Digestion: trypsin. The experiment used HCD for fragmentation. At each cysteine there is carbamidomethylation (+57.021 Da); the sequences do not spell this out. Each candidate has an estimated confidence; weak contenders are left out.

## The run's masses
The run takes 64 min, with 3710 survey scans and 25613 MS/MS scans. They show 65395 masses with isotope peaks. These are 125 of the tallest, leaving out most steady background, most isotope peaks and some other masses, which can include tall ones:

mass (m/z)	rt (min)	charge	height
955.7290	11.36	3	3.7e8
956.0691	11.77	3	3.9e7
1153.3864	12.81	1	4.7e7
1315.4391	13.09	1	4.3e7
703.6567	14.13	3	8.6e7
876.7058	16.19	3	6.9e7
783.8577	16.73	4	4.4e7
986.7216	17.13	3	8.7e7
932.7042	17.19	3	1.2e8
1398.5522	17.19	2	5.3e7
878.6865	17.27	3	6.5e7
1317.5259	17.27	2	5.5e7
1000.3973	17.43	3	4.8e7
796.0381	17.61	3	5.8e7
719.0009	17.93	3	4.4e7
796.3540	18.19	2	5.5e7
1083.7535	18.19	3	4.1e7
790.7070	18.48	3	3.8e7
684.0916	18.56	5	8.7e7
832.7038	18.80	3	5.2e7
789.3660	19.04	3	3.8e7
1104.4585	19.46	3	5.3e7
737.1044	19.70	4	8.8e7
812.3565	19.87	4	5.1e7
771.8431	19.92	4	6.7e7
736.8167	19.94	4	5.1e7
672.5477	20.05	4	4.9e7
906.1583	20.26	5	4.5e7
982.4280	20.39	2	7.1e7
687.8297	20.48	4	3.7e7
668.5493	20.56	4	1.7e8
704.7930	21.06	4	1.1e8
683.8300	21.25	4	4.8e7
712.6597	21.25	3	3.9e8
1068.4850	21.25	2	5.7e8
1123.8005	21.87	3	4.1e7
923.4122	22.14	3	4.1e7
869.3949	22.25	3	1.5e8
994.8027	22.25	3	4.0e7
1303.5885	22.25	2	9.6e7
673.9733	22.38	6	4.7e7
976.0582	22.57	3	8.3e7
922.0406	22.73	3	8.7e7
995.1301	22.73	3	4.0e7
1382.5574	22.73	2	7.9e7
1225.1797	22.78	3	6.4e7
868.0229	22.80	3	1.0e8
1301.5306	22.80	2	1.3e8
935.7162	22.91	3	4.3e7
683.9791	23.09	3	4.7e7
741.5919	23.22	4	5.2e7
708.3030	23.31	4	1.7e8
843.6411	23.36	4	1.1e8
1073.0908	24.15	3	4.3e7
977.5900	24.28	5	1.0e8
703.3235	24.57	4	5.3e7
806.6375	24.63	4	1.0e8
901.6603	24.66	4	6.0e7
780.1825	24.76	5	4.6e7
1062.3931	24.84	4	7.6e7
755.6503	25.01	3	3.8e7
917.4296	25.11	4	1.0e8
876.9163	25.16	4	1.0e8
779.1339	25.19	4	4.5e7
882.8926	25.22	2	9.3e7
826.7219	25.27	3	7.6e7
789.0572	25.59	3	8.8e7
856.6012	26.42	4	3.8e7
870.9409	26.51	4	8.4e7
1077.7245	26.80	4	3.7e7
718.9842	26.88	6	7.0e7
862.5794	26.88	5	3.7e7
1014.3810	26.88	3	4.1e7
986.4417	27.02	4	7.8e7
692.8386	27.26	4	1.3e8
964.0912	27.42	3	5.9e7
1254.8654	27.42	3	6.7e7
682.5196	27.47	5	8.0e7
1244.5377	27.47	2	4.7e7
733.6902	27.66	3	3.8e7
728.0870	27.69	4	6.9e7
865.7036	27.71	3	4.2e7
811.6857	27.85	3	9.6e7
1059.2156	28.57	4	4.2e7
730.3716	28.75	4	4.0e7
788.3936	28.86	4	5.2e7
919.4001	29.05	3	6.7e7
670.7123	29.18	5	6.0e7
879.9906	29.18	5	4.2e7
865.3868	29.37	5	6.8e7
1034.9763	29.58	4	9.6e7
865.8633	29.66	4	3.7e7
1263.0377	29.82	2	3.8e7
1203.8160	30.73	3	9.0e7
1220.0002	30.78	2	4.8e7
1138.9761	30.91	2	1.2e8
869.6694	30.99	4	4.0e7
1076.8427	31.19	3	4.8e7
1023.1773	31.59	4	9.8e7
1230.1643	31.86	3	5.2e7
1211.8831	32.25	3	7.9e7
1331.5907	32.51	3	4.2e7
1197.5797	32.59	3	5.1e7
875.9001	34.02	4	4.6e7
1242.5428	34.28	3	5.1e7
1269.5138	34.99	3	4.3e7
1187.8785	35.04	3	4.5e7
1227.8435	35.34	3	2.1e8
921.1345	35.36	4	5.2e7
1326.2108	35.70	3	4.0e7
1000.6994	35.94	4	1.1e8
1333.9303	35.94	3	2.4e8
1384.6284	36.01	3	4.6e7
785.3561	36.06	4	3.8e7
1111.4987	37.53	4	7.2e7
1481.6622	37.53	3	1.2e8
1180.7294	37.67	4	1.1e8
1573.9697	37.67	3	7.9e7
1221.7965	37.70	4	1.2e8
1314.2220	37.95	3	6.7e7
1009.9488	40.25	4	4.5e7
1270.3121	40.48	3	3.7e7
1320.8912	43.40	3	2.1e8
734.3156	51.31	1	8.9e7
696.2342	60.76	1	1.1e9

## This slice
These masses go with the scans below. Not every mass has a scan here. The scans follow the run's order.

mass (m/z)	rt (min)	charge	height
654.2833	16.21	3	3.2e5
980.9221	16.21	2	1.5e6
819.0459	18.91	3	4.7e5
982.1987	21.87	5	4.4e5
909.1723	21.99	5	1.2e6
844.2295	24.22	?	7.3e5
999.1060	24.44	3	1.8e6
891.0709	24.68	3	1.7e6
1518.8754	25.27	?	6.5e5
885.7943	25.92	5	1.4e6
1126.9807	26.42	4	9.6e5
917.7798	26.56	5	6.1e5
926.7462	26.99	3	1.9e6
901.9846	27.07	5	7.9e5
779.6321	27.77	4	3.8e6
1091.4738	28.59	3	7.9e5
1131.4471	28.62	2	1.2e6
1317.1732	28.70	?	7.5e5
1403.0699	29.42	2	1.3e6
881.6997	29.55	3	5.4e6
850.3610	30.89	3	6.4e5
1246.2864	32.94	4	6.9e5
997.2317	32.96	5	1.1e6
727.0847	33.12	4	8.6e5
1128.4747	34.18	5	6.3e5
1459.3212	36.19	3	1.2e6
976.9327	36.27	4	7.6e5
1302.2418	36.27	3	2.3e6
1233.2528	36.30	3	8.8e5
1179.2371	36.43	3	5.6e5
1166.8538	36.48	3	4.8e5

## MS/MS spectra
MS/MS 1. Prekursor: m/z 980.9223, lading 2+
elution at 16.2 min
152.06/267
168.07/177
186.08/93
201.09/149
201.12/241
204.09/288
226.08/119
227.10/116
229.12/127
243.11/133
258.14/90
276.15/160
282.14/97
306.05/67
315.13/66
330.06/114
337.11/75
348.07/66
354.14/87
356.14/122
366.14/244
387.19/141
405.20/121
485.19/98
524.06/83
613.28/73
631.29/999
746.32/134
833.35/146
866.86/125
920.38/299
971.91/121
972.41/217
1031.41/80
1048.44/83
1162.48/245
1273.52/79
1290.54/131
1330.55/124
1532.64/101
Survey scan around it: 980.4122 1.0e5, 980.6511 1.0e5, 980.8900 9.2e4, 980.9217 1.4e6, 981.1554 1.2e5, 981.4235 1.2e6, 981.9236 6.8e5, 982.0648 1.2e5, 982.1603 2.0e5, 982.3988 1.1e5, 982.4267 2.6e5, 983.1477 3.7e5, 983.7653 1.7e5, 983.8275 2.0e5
Leading candidate: EVAENQQNQSSDPEEEK (prob. 99%)
Explained peaks:
276.15	y2
405.20	y3
631.29	y5
746.32	y6
833.35	y7
920.38	y8
1048.44	y9
1162.48	y10
1290.54	y11
1532.64	y13
866.86	y15++
229.12	b2
1330.55	b12
258.14	y2-H2O
387.19	y3-H2O
613.28	y5-H2O
1031.41	y9-NH3
1273.52	y11-NH3
282.14	b3-H2O
201.12	a2
971.91	precursor-H2O++
972.41	precursor-NH3++
201.09	int. AE
227.10	int. PE
243.11	int. NQ
315.13	int. AEN
356.14	int. PEE
485.19	int. PEEE

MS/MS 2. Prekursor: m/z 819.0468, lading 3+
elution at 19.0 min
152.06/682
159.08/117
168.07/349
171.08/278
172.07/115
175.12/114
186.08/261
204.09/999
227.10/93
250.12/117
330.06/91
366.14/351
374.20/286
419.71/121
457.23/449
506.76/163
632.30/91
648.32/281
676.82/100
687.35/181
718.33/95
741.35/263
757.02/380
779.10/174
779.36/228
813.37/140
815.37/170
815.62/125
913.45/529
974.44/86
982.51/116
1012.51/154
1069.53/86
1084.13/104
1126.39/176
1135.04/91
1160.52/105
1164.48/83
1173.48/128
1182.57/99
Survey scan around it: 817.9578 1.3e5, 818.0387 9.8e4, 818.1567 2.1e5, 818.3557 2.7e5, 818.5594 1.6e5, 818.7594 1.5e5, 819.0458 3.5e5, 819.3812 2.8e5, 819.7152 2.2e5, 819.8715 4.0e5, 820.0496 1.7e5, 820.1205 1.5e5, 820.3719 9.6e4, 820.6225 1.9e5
Leading candidate: GEP[Oxidation]GPQGHAGAQGP[Oxidation]P[Oxidation]GPP[Oxidation]GINGSP[Oxidation]GGK (prob. 35%)
Explained peaks:
374.20	y4
632.30	y7
1012.51	y11
506.76	y11++
1069.53	y12
1182.57	y13
648.32	y14++
676.82	y15++
1135.04	y25++
757.02	y25+++
1160.52	b13
159.08	a2
813.37	precursor-NH3+++

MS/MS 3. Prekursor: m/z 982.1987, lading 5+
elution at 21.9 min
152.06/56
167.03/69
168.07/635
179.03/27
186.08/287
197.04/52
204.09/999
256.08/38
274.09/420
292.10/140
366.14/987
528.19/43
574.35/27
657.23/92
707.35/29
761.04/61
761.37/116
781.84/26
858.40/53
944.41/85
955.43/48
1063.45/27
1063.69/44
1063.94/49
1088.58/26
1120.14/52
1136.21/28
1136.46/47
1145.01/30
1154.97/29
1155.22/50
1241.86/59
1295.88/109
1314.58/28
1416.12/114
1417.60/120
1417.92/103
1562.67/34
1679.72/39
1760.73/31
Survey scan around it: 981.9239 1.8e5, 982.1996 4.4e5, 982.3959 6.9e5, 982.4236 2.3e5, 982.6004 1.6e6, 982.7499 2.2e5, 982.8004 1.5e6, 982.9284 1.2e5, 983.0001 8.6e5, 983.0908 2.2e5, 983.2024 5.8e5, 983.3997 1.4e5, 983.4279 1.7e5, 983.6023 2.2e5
Leading candidate: no peptide assigned

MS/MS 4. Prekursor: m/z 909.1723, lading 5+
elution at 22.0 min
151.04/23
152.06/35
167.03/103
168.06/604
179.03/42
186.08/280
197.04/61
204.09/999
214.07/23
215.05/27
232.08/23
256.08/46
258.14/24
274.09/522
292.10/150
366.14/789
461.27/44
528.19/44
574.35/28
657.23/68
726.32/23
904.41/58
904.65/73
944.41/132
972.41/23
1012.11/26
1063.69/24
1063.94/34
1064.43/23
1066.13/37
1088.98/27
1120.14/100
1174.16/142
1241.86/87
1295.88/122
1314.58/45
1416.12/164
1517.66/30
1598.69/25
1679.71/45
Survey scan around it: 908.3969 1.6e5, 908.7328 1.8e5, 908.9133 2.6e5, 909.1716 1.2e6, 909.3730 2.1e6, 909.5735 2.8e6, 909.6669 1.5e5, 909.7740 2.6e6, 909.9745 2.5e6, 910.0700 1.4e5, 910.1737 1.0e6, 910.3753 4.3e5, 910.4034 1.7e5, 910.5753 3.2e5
Leading candidate: unassigned

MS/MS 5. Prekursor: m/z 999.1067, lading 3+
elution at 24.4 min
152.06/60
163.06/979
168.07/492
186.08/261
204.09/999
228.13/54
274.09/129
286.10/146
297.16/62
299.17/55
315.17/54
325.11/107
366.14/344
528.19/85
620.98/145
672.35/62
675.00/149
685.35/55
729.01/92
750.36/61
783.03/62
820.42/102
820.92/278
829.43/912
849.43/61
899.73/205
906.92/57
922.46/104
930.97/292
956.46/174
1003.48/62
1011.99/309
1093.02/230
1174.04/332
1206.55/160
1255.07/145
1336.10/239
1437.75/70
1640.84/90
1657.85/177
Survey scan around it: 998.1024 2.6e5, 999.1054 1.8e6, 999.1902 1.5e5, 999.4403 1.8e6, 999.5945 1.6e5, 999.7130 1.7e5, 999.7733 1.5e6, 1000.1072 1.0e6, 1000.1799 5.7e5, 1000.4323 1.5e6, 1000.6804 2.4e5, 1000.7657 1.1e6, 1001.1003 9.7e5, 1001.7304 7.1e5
Leading candidate: unassigned

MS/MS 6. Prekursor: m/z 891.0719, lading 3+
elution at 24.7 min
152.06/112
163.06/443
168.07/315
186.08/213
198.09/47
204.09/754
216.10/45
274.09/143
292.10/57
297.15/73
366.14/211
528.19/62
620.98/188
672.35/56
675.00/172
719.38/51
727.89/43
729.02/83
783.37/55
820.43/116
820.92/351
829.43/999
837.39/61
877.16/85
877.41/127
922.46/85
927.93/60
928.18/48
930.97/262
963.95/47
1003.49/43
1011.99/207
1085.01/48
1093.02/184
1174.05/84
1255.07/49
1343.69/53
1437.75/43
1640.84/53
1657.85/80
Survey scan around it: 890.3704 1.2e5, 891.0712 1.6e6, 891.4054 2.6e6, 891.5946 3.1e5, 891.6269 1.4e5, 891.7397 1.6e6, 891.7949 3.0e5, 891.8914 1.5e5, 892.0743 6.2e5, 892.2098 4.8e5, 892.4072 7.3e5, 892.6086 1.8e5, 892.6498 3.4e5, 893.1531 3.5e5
Leading candidate: not identified

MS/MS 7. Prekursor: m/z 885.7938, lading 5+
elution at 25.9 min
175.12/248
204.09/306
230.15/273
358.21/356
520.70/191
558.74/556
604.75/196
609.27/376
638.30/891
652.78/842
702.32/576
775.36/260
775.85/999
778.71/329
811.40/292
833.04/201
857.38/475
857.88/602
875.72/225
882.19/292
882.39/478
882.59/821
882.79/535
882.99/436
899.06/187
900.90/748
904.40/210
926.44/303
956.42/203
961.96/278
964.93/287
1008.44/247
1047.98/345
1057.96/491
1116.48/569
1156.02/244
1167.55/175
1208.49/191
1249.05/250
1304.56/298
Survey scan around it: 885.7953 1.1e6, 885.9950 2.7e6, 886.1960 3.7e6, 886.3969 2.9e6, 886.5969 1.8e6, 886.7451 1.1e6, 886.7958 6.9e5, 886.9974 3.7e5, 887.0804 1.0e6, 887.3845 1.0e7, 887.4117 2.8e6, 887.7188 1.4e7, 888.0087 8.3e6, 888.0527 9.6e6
Leading candidate: TKQPQENTTHVEEVTEAGDSEGEQSYFVSTPDEHPGGHDR (prob. 90%)
Explained peaks:
175.12	y1
638.30	y6
775.36	y7
904.40	y8
1116.48	y10
558.74	y10++
609.27	y11++
1304.56	y12
652.78	y12++
702.32	y13++
775.85	y14++
857.38	y15++
900.90	y16++
964.93	y17++
1057.96	y19++
230.15	b2
358.21	b3
811.40	b14++
926.44	b16++
961.96	b17++
1047.98	b19++
1156.02	b21++
1249.05	b23++
833.04	b23+++
875.72	b24+++
956.42	y17-NH3++
882.19	precursor-H2O^5
882.39	precursor-NH3^5
857.88	y15++ isotope
882.59	precursor-NH3^5 isotope
882.79	precursor-NH3^5 2nd isotope
882.99	precursor-NH3^5 3rd isotope

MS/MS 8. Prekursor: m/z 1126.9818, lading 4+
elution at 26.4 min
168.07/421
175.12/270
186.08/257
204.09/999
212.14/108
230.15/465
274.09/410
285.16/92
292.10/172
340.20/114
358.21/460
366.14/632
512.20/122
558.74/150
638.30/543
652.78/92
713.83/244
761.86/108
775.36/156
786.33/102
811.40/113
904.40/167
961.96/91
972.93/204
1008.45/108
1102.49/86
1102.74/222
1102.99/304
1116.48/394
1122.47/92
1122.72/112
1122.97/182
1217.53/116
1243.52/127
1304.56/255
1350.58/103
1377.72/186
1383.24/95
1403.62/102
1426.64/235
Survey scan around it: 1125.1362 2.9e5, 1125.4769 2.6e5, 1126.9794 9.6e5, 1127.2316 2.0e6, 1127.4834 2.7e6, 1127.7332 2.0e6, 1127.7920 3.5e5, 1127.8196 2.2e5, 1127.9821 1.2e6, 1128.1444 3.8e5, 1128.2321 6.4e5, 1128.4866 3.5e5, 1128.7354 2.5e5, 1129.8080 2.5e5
Relative to scan 7, this peptide measures about 79.97 Da heavier. Recurring here: scan 7's y1, y6, y7, y8, y10, y10++, y12 and y12++.
Leading candidate: TKQPQENTTHVEEVTEAGDS[Phospho]EGEQSYFVSTPDEHPGGHDR (prob. 50%); else TKQPQENTTHVEEVTEAGDSEGEQS[Phospho]YFVSTPDEHPGGHDR (prob. 25%)
Explained peaks under the best match:
175.12	y1
638.30	y6
775.36	y7
904.40	y8
1116.48	y10
558.74	y10++
1217.53	y11
1304.56	y12
652.78	y12++
1403.62	y13
1122.47	y20++
1383.24	y37+++
230.15	b2
358.21	b3
761.86	b13++
811.40	b14++
961.96	b17++
212.14	b2-H2O
340.20	b3-H2O
1122.97	b20-NH3++
1102.49	precursor-H3PO4++++
1122.72	precursor-NH3++++
1102.74	precursor-H3PO4++++ isotope
1102.99	precursor-H3PO4++++ 2nd isotope

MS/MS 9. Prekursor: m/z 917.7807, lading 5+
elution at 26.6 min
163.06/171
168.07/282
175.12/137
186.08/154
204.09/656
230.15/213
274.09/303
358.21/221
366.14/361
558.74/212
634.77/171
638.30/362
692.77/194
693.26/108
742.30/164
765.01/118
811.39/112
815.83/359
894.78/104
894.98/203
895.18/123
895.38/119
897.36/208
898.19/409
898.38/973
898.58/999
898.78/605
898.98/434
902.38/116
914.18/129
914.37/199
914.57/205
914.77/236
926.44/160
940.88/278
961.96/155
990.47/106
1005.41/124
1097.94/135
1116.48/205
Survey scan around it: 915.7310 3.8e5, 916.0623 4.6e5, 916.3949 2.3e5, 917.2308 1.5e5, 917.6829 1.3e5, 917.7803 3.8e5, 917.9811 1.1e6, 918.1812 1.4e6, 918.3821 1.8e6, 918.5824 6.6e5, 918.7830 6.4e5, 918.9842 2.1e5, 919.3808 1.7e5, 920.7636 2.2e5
Leading candidate: TKQPQENTTHVEEVTEAGDS[Phospho]EGEQSYFVST[Phospho]PDEHPGGHDR (prob. 45%); else TKQPQENTTHVEEVTEAGDS[Phospho]EGEQSYFVS[Phospho]TPDEHPGGHDR (prob. 35%)
Explained peaks under the best match:
175.12	y1
638.30	y6
1116.48	y10
558.74	y10++
692.77	y12++
742.30	y13++
815.83	y14++
897.36	y15++
940.88	y16++
1097.94	y19++
230.15	b2
358.21	b3
811.39	b14++
926.44	b16++
961.96	b17++
990.47	b18++
902.38	b24+++
898.19	precursor-H3PO4^5
914.18	precursor-H2O^5
914.37	precursor-NH3^5
898.38	precursor-H3PO4^5 isotope
898.58	precursor-H3PO4^5 2nd isotope
898.78	precursor-H3PO4^5 3rd isotope
914.57	precursor-NH3^5 isotope
914.77	precursor-NH3^5 2nd isotope

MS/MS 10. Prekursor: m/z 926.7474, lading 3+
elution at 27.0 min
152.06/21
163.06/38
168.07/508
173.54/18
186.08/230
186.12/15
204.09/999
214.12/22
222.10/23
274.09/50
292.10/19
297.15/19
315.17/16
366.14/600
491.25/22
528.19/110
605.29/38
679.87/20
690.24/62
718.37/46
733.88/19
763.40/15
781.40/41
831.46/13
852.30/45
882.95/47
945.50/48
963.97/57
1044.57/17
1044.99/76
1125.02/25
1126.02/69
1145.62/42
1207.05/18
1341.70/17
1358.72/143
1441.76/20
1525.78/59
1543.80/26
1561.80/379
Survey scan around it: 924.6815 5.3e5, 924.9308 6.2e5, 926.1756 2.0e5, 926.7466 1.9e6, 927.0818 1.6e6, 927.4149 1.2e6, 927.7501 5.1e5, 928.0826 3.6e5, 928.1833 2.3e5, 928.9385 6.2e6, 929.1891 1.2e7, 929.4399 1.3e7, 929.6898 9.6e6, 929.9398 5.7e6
Leading candidate: NVTVNILNDQTK plus an N-glycan near 1420 Da; its composition is open (prob. 90%)
Explained peaks:
491.25	y4
605.29	y5
718.37	y6
831.46	y7
945.50	y8
1044.57	y9
1145.62	y10
214.12	b2
315.17	b3
297.15	b3-H2O
186.12	a2
168.07	oxonium HexNAc-2H2O
186.08	oxonium HexNAc-H2O
204.09	oxonium HexNAc
366.14	oxonium HexHexNAc
528.19	oxonium Hex2HexNAc
679.87	Y0++
781.40	Y1++
882.95	Y2++
963.97	Y3++
1044.99	Y4++
1126.02	Y5++
1358.72	Y0
1561.80	Y1

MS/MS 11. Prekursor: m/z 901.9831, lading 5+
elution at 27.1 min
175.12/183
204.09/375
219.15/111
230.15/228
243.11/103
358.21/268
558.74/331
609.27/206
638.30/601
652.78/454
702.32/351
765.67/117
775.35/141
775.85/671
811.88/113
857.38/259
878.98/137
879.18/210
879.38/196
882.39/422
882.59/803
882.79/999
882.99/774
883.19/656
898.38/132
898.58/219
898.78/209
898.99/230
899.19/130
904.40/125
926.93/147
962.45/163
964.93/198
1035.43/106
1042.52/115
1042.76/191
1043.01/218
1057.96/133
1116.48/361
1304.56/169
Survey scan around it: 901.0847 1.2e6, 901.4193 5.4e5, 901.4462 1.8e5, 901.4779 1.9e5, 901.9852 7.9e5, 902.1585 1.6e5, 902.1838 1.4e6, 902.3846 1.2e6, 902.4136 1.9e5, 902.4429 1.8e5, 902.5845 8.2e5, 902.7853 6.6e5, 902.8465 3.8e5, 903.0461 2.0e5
Against scan 7, this peptide measures about 80.95 Da heavier. Shared peaks include scan 7's y11++, y12, y12++, y13++, y14++, y15++, y17++ and y19++.
Leading candidate: TKQPQEN[Deamidated]T[Phospho]THVEEVTEAGDSEGEQSYFVSTPDEHPGGHDR (prob. 60%); else TKQPQ[Deamidated]ENT[Phospho]THVEEVTEAGDSEGEQSYFVSTPDEHPGGHDR (prob. 15%)
Explained peaks under the best match:
175.12	y1
638.30	y6
775.35	y7
904.40	y8
1116.48	y10
558.74	y10++
609.27	y11++
1304.56	y12
652.78	y12++
702.32	y13++
775.85	y14++
857.38	y15++
964.93	y17++
1057.96	y19++
230.15	b2
358.21	b3
882.39	precursor-H3PO4^5
898.38	precursor-H2O^5
898.58	precursor-NH3^5
882.59	precursor-H3PO4^5 isotope
882.79	precursor-H3PO4^5 2nd isotope
882.99	precursor-H3PO4^5 3rd isotope
898.78	precursor-NH3^5 isotope
898.99	precursor-NH3^5 2nd isotope
899.19	precursor-NH3^5 3rd isotope

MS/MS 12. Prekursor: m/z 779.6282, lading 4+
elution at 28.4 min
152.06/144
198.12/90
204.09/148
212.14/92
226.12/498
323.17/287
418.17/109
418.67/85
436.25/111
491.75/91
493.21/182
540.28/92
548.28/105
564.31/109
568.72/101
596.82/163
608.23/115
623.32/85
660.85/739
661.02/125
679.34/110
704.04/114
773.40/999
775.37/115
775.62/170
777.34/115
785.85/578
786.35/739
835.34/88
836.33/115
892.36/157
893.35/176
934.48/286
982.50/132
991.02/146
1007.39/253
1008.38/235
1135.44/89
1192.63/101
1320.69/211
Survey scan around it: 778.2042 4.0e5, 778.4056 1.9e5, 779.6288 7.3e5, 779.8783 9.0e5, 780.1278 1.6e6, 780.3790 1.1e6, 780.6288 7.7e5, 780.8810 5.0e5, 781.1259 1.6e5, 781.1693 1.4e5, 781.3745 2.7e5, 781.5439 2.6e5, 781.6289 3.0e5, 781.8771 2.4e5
Leading candidate: DKVERPEAGPLQPQPPQIQNGPMN[Deamidated]GCEK (prob. 70%); else DKVERPEAGPLQPQPPQIQN[Deamidated]GPMNGCEK (prob. 20%)
Explained peaks under the best match:
493.21	y4
608.23	y5
836.33	y7
418.67	y7++
893.35	y8
1007.39	y9
1135.44	y10
785.85	y14++
982.50	b9
491.75	b9++
540.28	b10++
1192.63	b11
596.82	b11++
1320.69	b12
660.85	b12++
773.40	b14++
548.28	b15+++
934.48	b17++
623.32	b17+++
991.02	b18++
661.02	b18+++
418.17	y3-H2O
777.34	y14-NH3++
226.12	b2-H2O
775.37	precursor-NH3++++
323.17	int. PQP
436.25	int. PLQP
564.31	int. PLQPQ
775.62	precursor-NH3++++ isotope
786.35	y14++ isotope

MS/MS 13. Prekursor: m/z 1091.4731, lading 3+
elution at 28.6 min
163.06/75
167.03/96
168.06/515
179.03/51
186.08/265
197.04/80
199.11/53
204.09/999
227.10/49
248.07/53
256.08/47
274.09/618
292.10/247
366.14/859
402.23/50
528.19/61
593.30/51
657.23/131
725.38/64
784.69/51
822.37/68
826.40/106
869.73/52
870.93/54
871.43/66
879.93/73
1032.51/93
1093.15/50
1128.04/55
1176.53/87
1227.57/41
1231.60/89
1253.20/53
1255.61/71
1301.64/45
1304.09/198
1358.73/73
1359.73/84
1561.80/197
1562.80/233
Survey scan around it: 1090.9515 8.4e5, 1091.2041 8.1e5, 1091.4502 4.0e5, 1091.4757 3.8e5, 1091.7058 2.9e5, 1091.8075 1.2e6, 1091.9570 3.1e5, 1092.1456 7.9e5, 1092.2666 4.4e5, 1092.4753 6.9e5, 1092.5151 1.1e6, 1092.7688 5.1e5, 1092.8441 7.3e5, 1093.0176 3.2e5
Leading candidate: no confident match

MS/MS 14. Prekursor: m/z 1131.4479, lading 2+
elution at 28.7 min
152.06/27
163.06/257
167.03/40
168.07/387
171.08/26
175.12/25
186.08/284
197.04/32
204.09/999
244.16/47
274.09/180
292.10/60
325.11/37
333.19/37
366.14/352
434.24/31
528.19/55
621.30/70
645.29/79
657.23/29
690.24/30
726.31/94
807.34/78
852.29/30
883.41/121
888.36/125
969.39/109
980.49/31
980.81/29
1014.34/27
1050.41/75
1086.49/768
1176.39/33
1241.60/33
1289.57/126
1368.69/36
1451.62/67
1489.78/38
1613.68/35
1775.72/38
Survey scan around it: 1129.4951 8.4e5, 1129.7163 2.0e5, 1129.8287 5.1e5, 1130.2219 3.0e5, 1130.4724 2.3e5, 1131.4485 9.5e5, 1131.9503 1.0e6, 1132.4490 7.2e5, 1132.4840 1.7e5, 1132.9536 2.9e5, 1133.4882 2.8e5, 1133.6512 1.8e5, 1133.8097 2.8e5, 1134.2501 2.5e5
Leading candidate: GMNFTWK with an N-glycan of about 1378 Da, composition not settled (prob. 90%)
Explained peaks:
333.19	y2
434.24	y3
168.07	oxonium HexNAc-2H2O
186.08	oxonium HexNAc-H2O
204.09	oxonium HexNAc
366.14	oxonium HexHexNAc
528.19	oxonium Hex2HexNAc
645.29	Y2++
726.31	Y3++
807.34	Y4++
883.41	Y0
888.36	Y5++
1086.49	Y1
1289.57	Y2
1451.62	Y3
1613.68	Y4
1775.72	Y5

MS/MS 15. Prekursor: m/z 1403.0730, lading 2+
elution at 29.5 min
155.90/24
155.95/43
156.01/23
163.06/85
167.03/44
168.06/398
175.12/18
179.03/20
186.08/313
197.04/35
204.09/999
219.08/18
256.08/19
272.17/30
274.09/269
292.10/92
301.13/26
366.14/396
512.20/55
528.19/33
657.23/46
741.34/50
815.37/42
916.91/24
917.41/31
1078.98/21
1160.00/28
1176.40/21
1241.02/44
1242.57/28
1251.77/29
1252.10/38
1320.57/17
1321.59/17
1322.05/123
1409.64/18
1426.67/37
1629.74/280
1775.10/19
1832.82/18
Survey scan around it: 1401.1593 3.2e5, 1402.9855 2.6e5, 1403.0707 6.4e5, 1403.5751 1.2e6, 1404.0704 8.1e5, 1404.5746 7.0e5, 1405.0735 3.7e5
Leading candidate: unknown

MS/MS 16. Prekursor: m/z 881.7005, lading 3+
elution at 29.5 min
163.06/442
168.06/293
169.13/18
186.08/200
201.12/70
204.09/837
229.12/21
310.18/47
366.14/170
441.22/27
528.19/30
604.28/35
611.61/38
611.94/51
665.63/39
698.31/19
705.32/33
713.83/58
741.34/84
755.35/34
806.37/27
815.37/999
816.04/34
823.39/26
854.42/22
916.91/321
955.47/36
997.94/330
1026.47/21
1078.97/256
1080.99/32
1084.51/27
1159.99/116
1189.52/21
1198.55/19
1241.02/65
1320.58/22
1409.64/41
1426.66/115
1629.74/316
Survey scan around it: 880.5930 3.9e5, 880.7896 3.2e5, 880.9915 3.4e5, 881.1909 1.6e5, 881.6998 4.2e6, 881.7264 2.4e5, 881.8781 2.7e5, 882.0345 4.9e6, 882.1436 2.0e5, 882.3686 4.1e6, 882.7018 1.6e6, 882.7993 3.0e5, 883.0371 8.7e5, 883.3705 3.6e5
Leading candidate: DLN[Glycan:HexNAc2Hex5]ETIHYMYK (prob. 90%)
Explained peaks:
310.18	y2
441.22	y3
604.28	y4
741.34	y5
854.42	y6
955.47	y7
1084.51	y8
1198.55	y9
229.12	b2
823.39	b7
806.37	b7-NH3
201.12	a2
168.06	oxonium HexNAc-2H2O
186.08	oxonium HexNAc-H2O
204.09	oxonium HexNAc
366.14	oxonium HexHexNAc
528.19	oxonium Hex2HexNAc
611.61	Y2+++
665.63	Y3+++
713.83	Y0++
815.37	Y1++
916.91	Y2++
997.94	Y3++
1078.97	Y4++
1159.99	Y5++
1426.66	Y0
1629.74	Y1
611.94	Y2+++ isotope

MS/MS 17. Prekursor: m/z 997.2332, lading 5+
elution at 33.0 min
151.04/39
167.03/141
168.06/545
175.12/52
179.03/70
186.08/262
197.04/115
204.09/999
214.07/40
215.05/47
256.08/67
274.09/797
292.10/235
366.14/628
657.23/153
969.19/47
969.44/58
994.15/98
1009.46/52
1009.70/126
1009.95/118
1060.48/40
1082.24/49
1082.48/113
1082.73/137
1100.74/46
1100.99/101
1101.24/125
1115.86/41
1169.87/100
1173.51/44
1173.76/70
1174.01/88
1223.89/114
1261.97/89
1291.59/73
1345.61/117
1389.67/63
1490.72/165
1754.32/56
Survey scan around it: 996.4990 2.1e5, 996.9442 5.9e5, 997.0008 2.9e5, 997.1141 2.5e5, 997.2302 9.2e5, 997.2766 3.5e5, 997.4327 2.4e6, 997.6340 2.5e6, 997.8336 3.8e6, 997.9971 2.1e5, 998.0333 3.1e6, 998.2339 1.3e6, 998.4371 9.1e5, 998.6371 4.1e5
Leading candidate: unknown

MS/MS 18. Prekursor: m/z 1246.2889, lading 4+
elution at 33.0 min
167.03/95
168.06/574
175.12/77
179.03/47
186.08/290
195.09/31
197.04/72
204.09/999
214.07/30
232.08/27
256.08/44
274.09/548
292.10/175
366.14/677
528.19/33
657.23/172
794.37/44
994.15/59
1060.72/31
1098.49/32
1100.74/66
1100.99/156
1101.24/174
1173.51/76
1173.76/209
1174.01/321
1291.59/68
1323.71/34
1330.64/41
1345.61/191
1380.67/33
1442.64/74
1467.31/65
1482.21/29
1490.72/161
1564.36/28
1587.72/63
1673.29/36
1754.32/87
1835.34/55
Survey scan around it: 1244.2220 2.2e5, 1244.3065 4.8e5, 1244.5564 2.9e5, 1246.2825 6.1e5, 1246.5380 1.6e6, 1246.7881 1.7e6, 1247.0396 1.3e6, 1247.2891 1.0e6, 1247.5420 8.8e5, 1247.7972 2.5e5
Leading candidate: no reliable match

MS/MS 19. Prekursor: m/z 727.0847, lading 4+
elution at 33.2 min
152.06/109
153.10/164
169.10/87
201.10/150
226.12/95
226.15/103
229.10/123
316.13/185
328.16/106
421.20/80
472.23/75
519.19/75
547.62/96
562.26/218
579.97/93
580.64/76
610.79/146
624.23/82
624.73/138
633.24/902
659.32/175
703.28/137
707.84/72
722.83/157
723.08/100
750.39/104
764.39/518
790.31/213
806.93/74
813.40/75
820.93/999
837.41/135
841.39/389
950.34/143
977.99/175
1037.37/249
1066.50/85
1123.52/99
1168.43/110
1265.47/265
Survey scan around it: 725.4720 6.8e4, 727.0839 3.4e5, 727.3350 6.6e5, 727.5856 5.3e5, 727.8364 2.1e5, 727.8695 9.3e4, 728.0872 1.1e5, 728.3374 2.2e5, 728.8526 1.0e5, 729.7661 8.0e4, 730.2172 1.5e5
Leading candidate: DHSHGPPLPQGPPPLLPMSCSSCQHAT (prob. 99%)
Explained peaks:
328.16	y3
703.28	y6
790.31	y7
950.34	y8
1037.37	y9
519.19	y9++
1265.47	y11
633.24	y11++
316.13	b6++
841.39	b8
421.20	b8++
1066.50	b10
1123.52	b11
562.26	b11++
610.79	b12++
659.32	b13++
707.84	b14++
472.23	b14+++
764.39	b15++
820.93	b16++
547.62	b16+++
579.97	b17+++
624.23	y11-H2O++
813.40	a8
722.83	precursor-NH3++++
201.10	int. PM-CO
226.12	int. PQ
229.10	int. PM
723.08	precursor-NH3++++ isotope

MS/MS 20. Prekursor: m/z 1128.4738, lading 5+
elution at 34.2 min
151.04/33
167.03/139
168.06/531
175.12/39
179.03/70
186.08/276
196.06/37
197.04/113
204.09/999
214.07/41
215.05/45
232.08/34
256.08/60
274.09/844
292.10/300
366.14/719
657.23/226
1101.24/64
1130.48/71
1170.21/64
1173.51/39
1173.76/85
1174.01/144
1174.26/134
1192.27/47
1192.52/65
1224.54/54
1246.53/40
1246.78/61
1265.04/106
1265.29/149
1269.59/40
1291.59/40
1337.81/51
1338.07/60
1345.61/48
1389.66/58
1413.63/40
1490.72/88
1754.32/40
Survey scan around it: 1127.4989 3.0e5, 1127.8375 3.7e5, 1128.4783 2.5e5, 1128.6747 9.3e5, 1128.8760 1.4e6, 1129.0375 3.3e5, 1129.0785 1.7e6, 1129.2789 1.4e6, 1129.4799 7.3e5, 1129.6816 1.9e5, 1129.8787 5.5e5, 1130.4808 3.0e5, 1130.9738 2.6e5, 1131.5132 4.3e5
Leading candidate: unidentified

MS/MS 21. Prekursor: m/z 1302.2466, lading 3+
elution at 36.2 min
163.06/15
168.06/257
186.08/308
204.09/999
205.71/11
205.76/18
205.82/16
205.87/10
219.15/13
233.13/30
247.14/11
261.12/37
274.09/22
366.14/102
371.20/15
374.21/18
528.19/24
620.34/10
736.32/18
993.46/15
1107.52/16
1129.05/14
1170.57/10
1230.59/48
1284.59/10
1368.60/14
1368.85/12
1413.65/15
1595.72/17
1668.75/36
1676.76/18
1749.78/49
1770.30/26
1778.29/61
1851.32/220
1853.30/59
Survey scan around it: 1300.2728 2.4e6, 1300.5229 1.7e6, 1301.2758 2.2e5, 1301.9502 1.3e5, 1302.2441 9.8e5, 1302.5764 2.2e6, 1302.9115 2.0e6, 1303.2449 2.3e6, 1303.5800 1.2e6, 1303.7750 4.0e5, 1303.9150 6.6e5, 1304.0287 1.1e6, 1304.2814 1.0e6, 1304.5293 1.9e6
Leading candidate: VFPYISVMVNN[Glycan:HexNAc5Hex3Fuc1]GSLSYDHSK (prob. 90%)
Explained peaks:
371.20	y3
736.32	y6
993.46	y9
247.14	b2
620.34	b5
219.15	a2
168.06	oxonium HexNAc-2H2O
186.08	oxonium HexNAc-H2O
204.09	oxonium HexNAc
366.14	oxonium HexHexNAc
528.19	oxonium Hex2HexNAc
1129.05	Y0++
1230.59	Y1++
233.13	int. PY-CO
261.12	int. PY
374.21	int. PYI

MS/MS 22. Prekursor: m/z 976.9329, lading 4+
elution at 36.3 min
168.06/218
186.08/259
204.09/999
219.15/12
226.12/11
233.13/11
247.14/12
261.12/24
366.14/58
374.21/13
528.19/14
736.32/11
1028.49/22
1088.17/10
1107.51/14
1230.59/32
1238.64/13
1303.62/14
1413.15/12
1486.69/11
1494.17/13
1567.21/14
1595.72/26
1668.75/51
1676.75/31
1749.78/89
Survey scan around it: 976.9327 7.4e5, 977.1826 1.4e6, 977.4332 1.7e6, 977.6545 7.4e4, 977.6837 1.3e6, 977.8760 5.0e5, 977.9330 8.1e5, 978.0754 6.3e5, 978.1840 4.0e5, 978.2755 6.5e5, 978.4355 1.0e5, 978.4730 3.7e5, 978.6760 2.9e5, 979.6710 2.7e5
Leading candidate: unknown

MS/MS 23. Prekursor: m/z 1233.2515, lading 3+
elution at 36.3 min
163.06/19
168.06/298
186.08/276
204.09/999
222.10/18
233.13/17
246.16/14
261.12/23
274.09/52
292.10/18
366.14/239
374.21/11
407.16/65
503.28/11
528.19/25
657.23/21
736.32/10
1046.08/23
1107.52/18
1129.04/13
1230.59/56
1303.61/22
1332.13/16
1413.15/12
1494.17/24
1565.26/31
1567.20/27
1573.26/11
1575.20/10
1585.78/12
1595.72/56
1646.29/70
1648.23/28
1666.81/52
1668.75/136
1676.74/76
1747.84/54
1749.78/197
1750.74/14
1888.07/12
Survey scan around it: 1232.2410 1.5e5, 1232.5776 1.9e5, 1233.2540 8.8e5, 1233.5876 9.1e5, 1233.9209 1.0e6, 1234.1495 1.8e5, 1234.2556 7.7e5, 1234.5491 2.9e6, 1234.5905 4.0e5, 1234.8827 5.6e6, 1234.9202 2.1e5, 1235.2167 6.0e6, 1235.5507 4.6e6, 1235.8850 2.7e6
Leading candidate: no reliable match

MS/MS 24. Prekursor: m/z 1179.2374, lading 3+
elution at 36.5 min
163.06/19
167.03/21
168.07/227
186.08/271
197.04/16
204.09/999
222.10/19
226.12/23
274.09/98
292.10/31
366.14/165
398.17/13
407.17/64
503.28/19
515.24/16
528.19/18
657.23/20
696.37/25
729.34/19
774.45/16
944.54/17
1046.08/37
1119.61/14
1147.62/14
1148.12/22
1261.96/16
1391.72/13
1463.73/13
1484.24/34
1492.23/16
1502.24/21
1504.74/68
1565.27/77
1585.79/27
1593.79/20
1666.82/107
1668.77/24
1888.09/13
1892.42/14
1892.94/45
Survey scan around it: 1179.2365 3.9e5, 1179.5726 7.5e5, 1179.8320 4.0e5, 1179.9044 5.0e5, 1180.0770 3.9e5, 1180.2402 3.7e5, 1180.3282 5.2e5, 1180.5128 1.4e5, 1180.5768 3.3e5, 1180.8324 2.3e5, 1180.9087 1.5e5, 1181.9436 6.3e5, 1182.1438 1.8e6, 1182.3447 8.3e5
Leading candidate: no peptide assigned

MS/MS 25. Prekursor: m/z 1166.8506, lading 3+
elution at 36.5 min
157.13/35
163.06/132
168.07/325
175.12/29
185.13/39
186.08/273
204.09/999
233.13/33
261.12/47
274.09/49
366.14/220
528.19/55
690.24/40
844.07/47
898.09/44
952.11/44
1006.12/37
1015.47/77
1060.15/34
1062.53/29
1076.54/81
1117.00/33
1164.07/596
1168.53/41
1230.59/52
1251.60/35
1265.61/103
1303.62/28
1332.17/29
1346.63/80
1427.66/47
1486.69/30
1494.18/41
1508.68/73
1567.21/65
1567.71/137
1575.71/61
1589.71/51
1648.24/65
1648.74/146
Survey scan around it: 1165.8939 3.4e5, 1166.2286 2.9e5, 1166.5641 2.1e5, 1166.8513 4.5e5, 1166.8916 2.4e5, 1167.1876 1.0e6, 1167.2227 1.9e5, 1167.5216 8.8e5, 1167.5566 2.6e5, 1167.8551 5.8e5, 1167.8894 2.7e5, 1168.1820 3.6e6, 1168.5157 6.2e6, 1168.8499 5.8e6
Leading candidate: unidentified

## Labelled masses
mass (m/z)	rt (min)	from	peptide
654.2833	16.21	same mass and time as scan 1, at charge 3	EVAENQQNQSSDPEEEK
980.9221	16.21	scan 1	EVAENQQNQSSDPEEEK
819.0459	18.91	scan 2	GEP[Oxidation]GPQGHAGAQGP[Oxidation]P[Oxidation]GPP[Oxidation]GINGSP[Oxidation]GGK (only a guess)
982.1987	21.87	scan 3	unlabelled
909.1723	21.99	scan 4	unlabelled
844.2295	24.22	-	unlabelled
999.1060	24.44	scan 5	unlabelled
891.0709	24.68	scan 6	unlabelled
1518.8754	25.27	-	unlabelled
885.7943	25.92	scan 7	TKQPQENTTHVEEVTEAGDSEGEQSYFVSTPDEHPGGHDR
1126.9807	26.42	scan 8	TKQPQENTTHVEEVTEAGDS[Phospho]EGEQSYFVSTPDEHPGGHDR (uncertain)
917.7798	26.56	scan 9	TKQPQENTTHVEEVTEAGDS[Phospho]EGEQSYFVST[Phospho]PDEHPGGHDR (only a guess)
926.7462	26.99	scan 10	NVTVNILNDQTK plus an N-glycan near 1420 Da; its composition is open
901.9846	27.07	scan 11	TKQPQEN[Deamidated]T[Phospho]THVEEVTEAGDSEGEQSYFVSTPDEHPGGHDR (uncertain)
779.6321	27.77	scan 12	DKVERPEAGPLQPQPPQIQNGPMN[Deamidated]GCEK (site uncertain)
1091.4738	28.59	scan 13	unlabelled
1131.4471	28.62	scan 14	GMNFTWK carrying about 1378 Da of N-glycan of unsettled composition
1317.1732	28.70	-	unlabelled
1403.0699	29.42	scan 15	unlabelled
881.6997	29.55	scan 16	DLN[Glycan:HexNAc2Hex5]ETIHYMYK
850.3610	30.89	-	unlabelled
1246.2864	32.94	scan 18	unlabelled
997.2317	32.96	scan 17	unlabelled
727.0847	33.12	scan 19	DHSHGPPLPQGPPPLLPMSCSSCQHAT
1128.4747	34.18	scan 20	unlabelled
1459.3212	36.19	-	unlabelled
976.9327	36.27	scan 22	unlabelled
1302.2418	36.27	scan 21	VFPYISVMVNN[Glycan:HexNAc5Hex3Fuc1]GSLSYDHSK
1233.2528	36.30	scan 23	unlabelled
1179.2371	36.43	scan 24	unlabelled
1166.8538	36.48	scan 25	unlabelled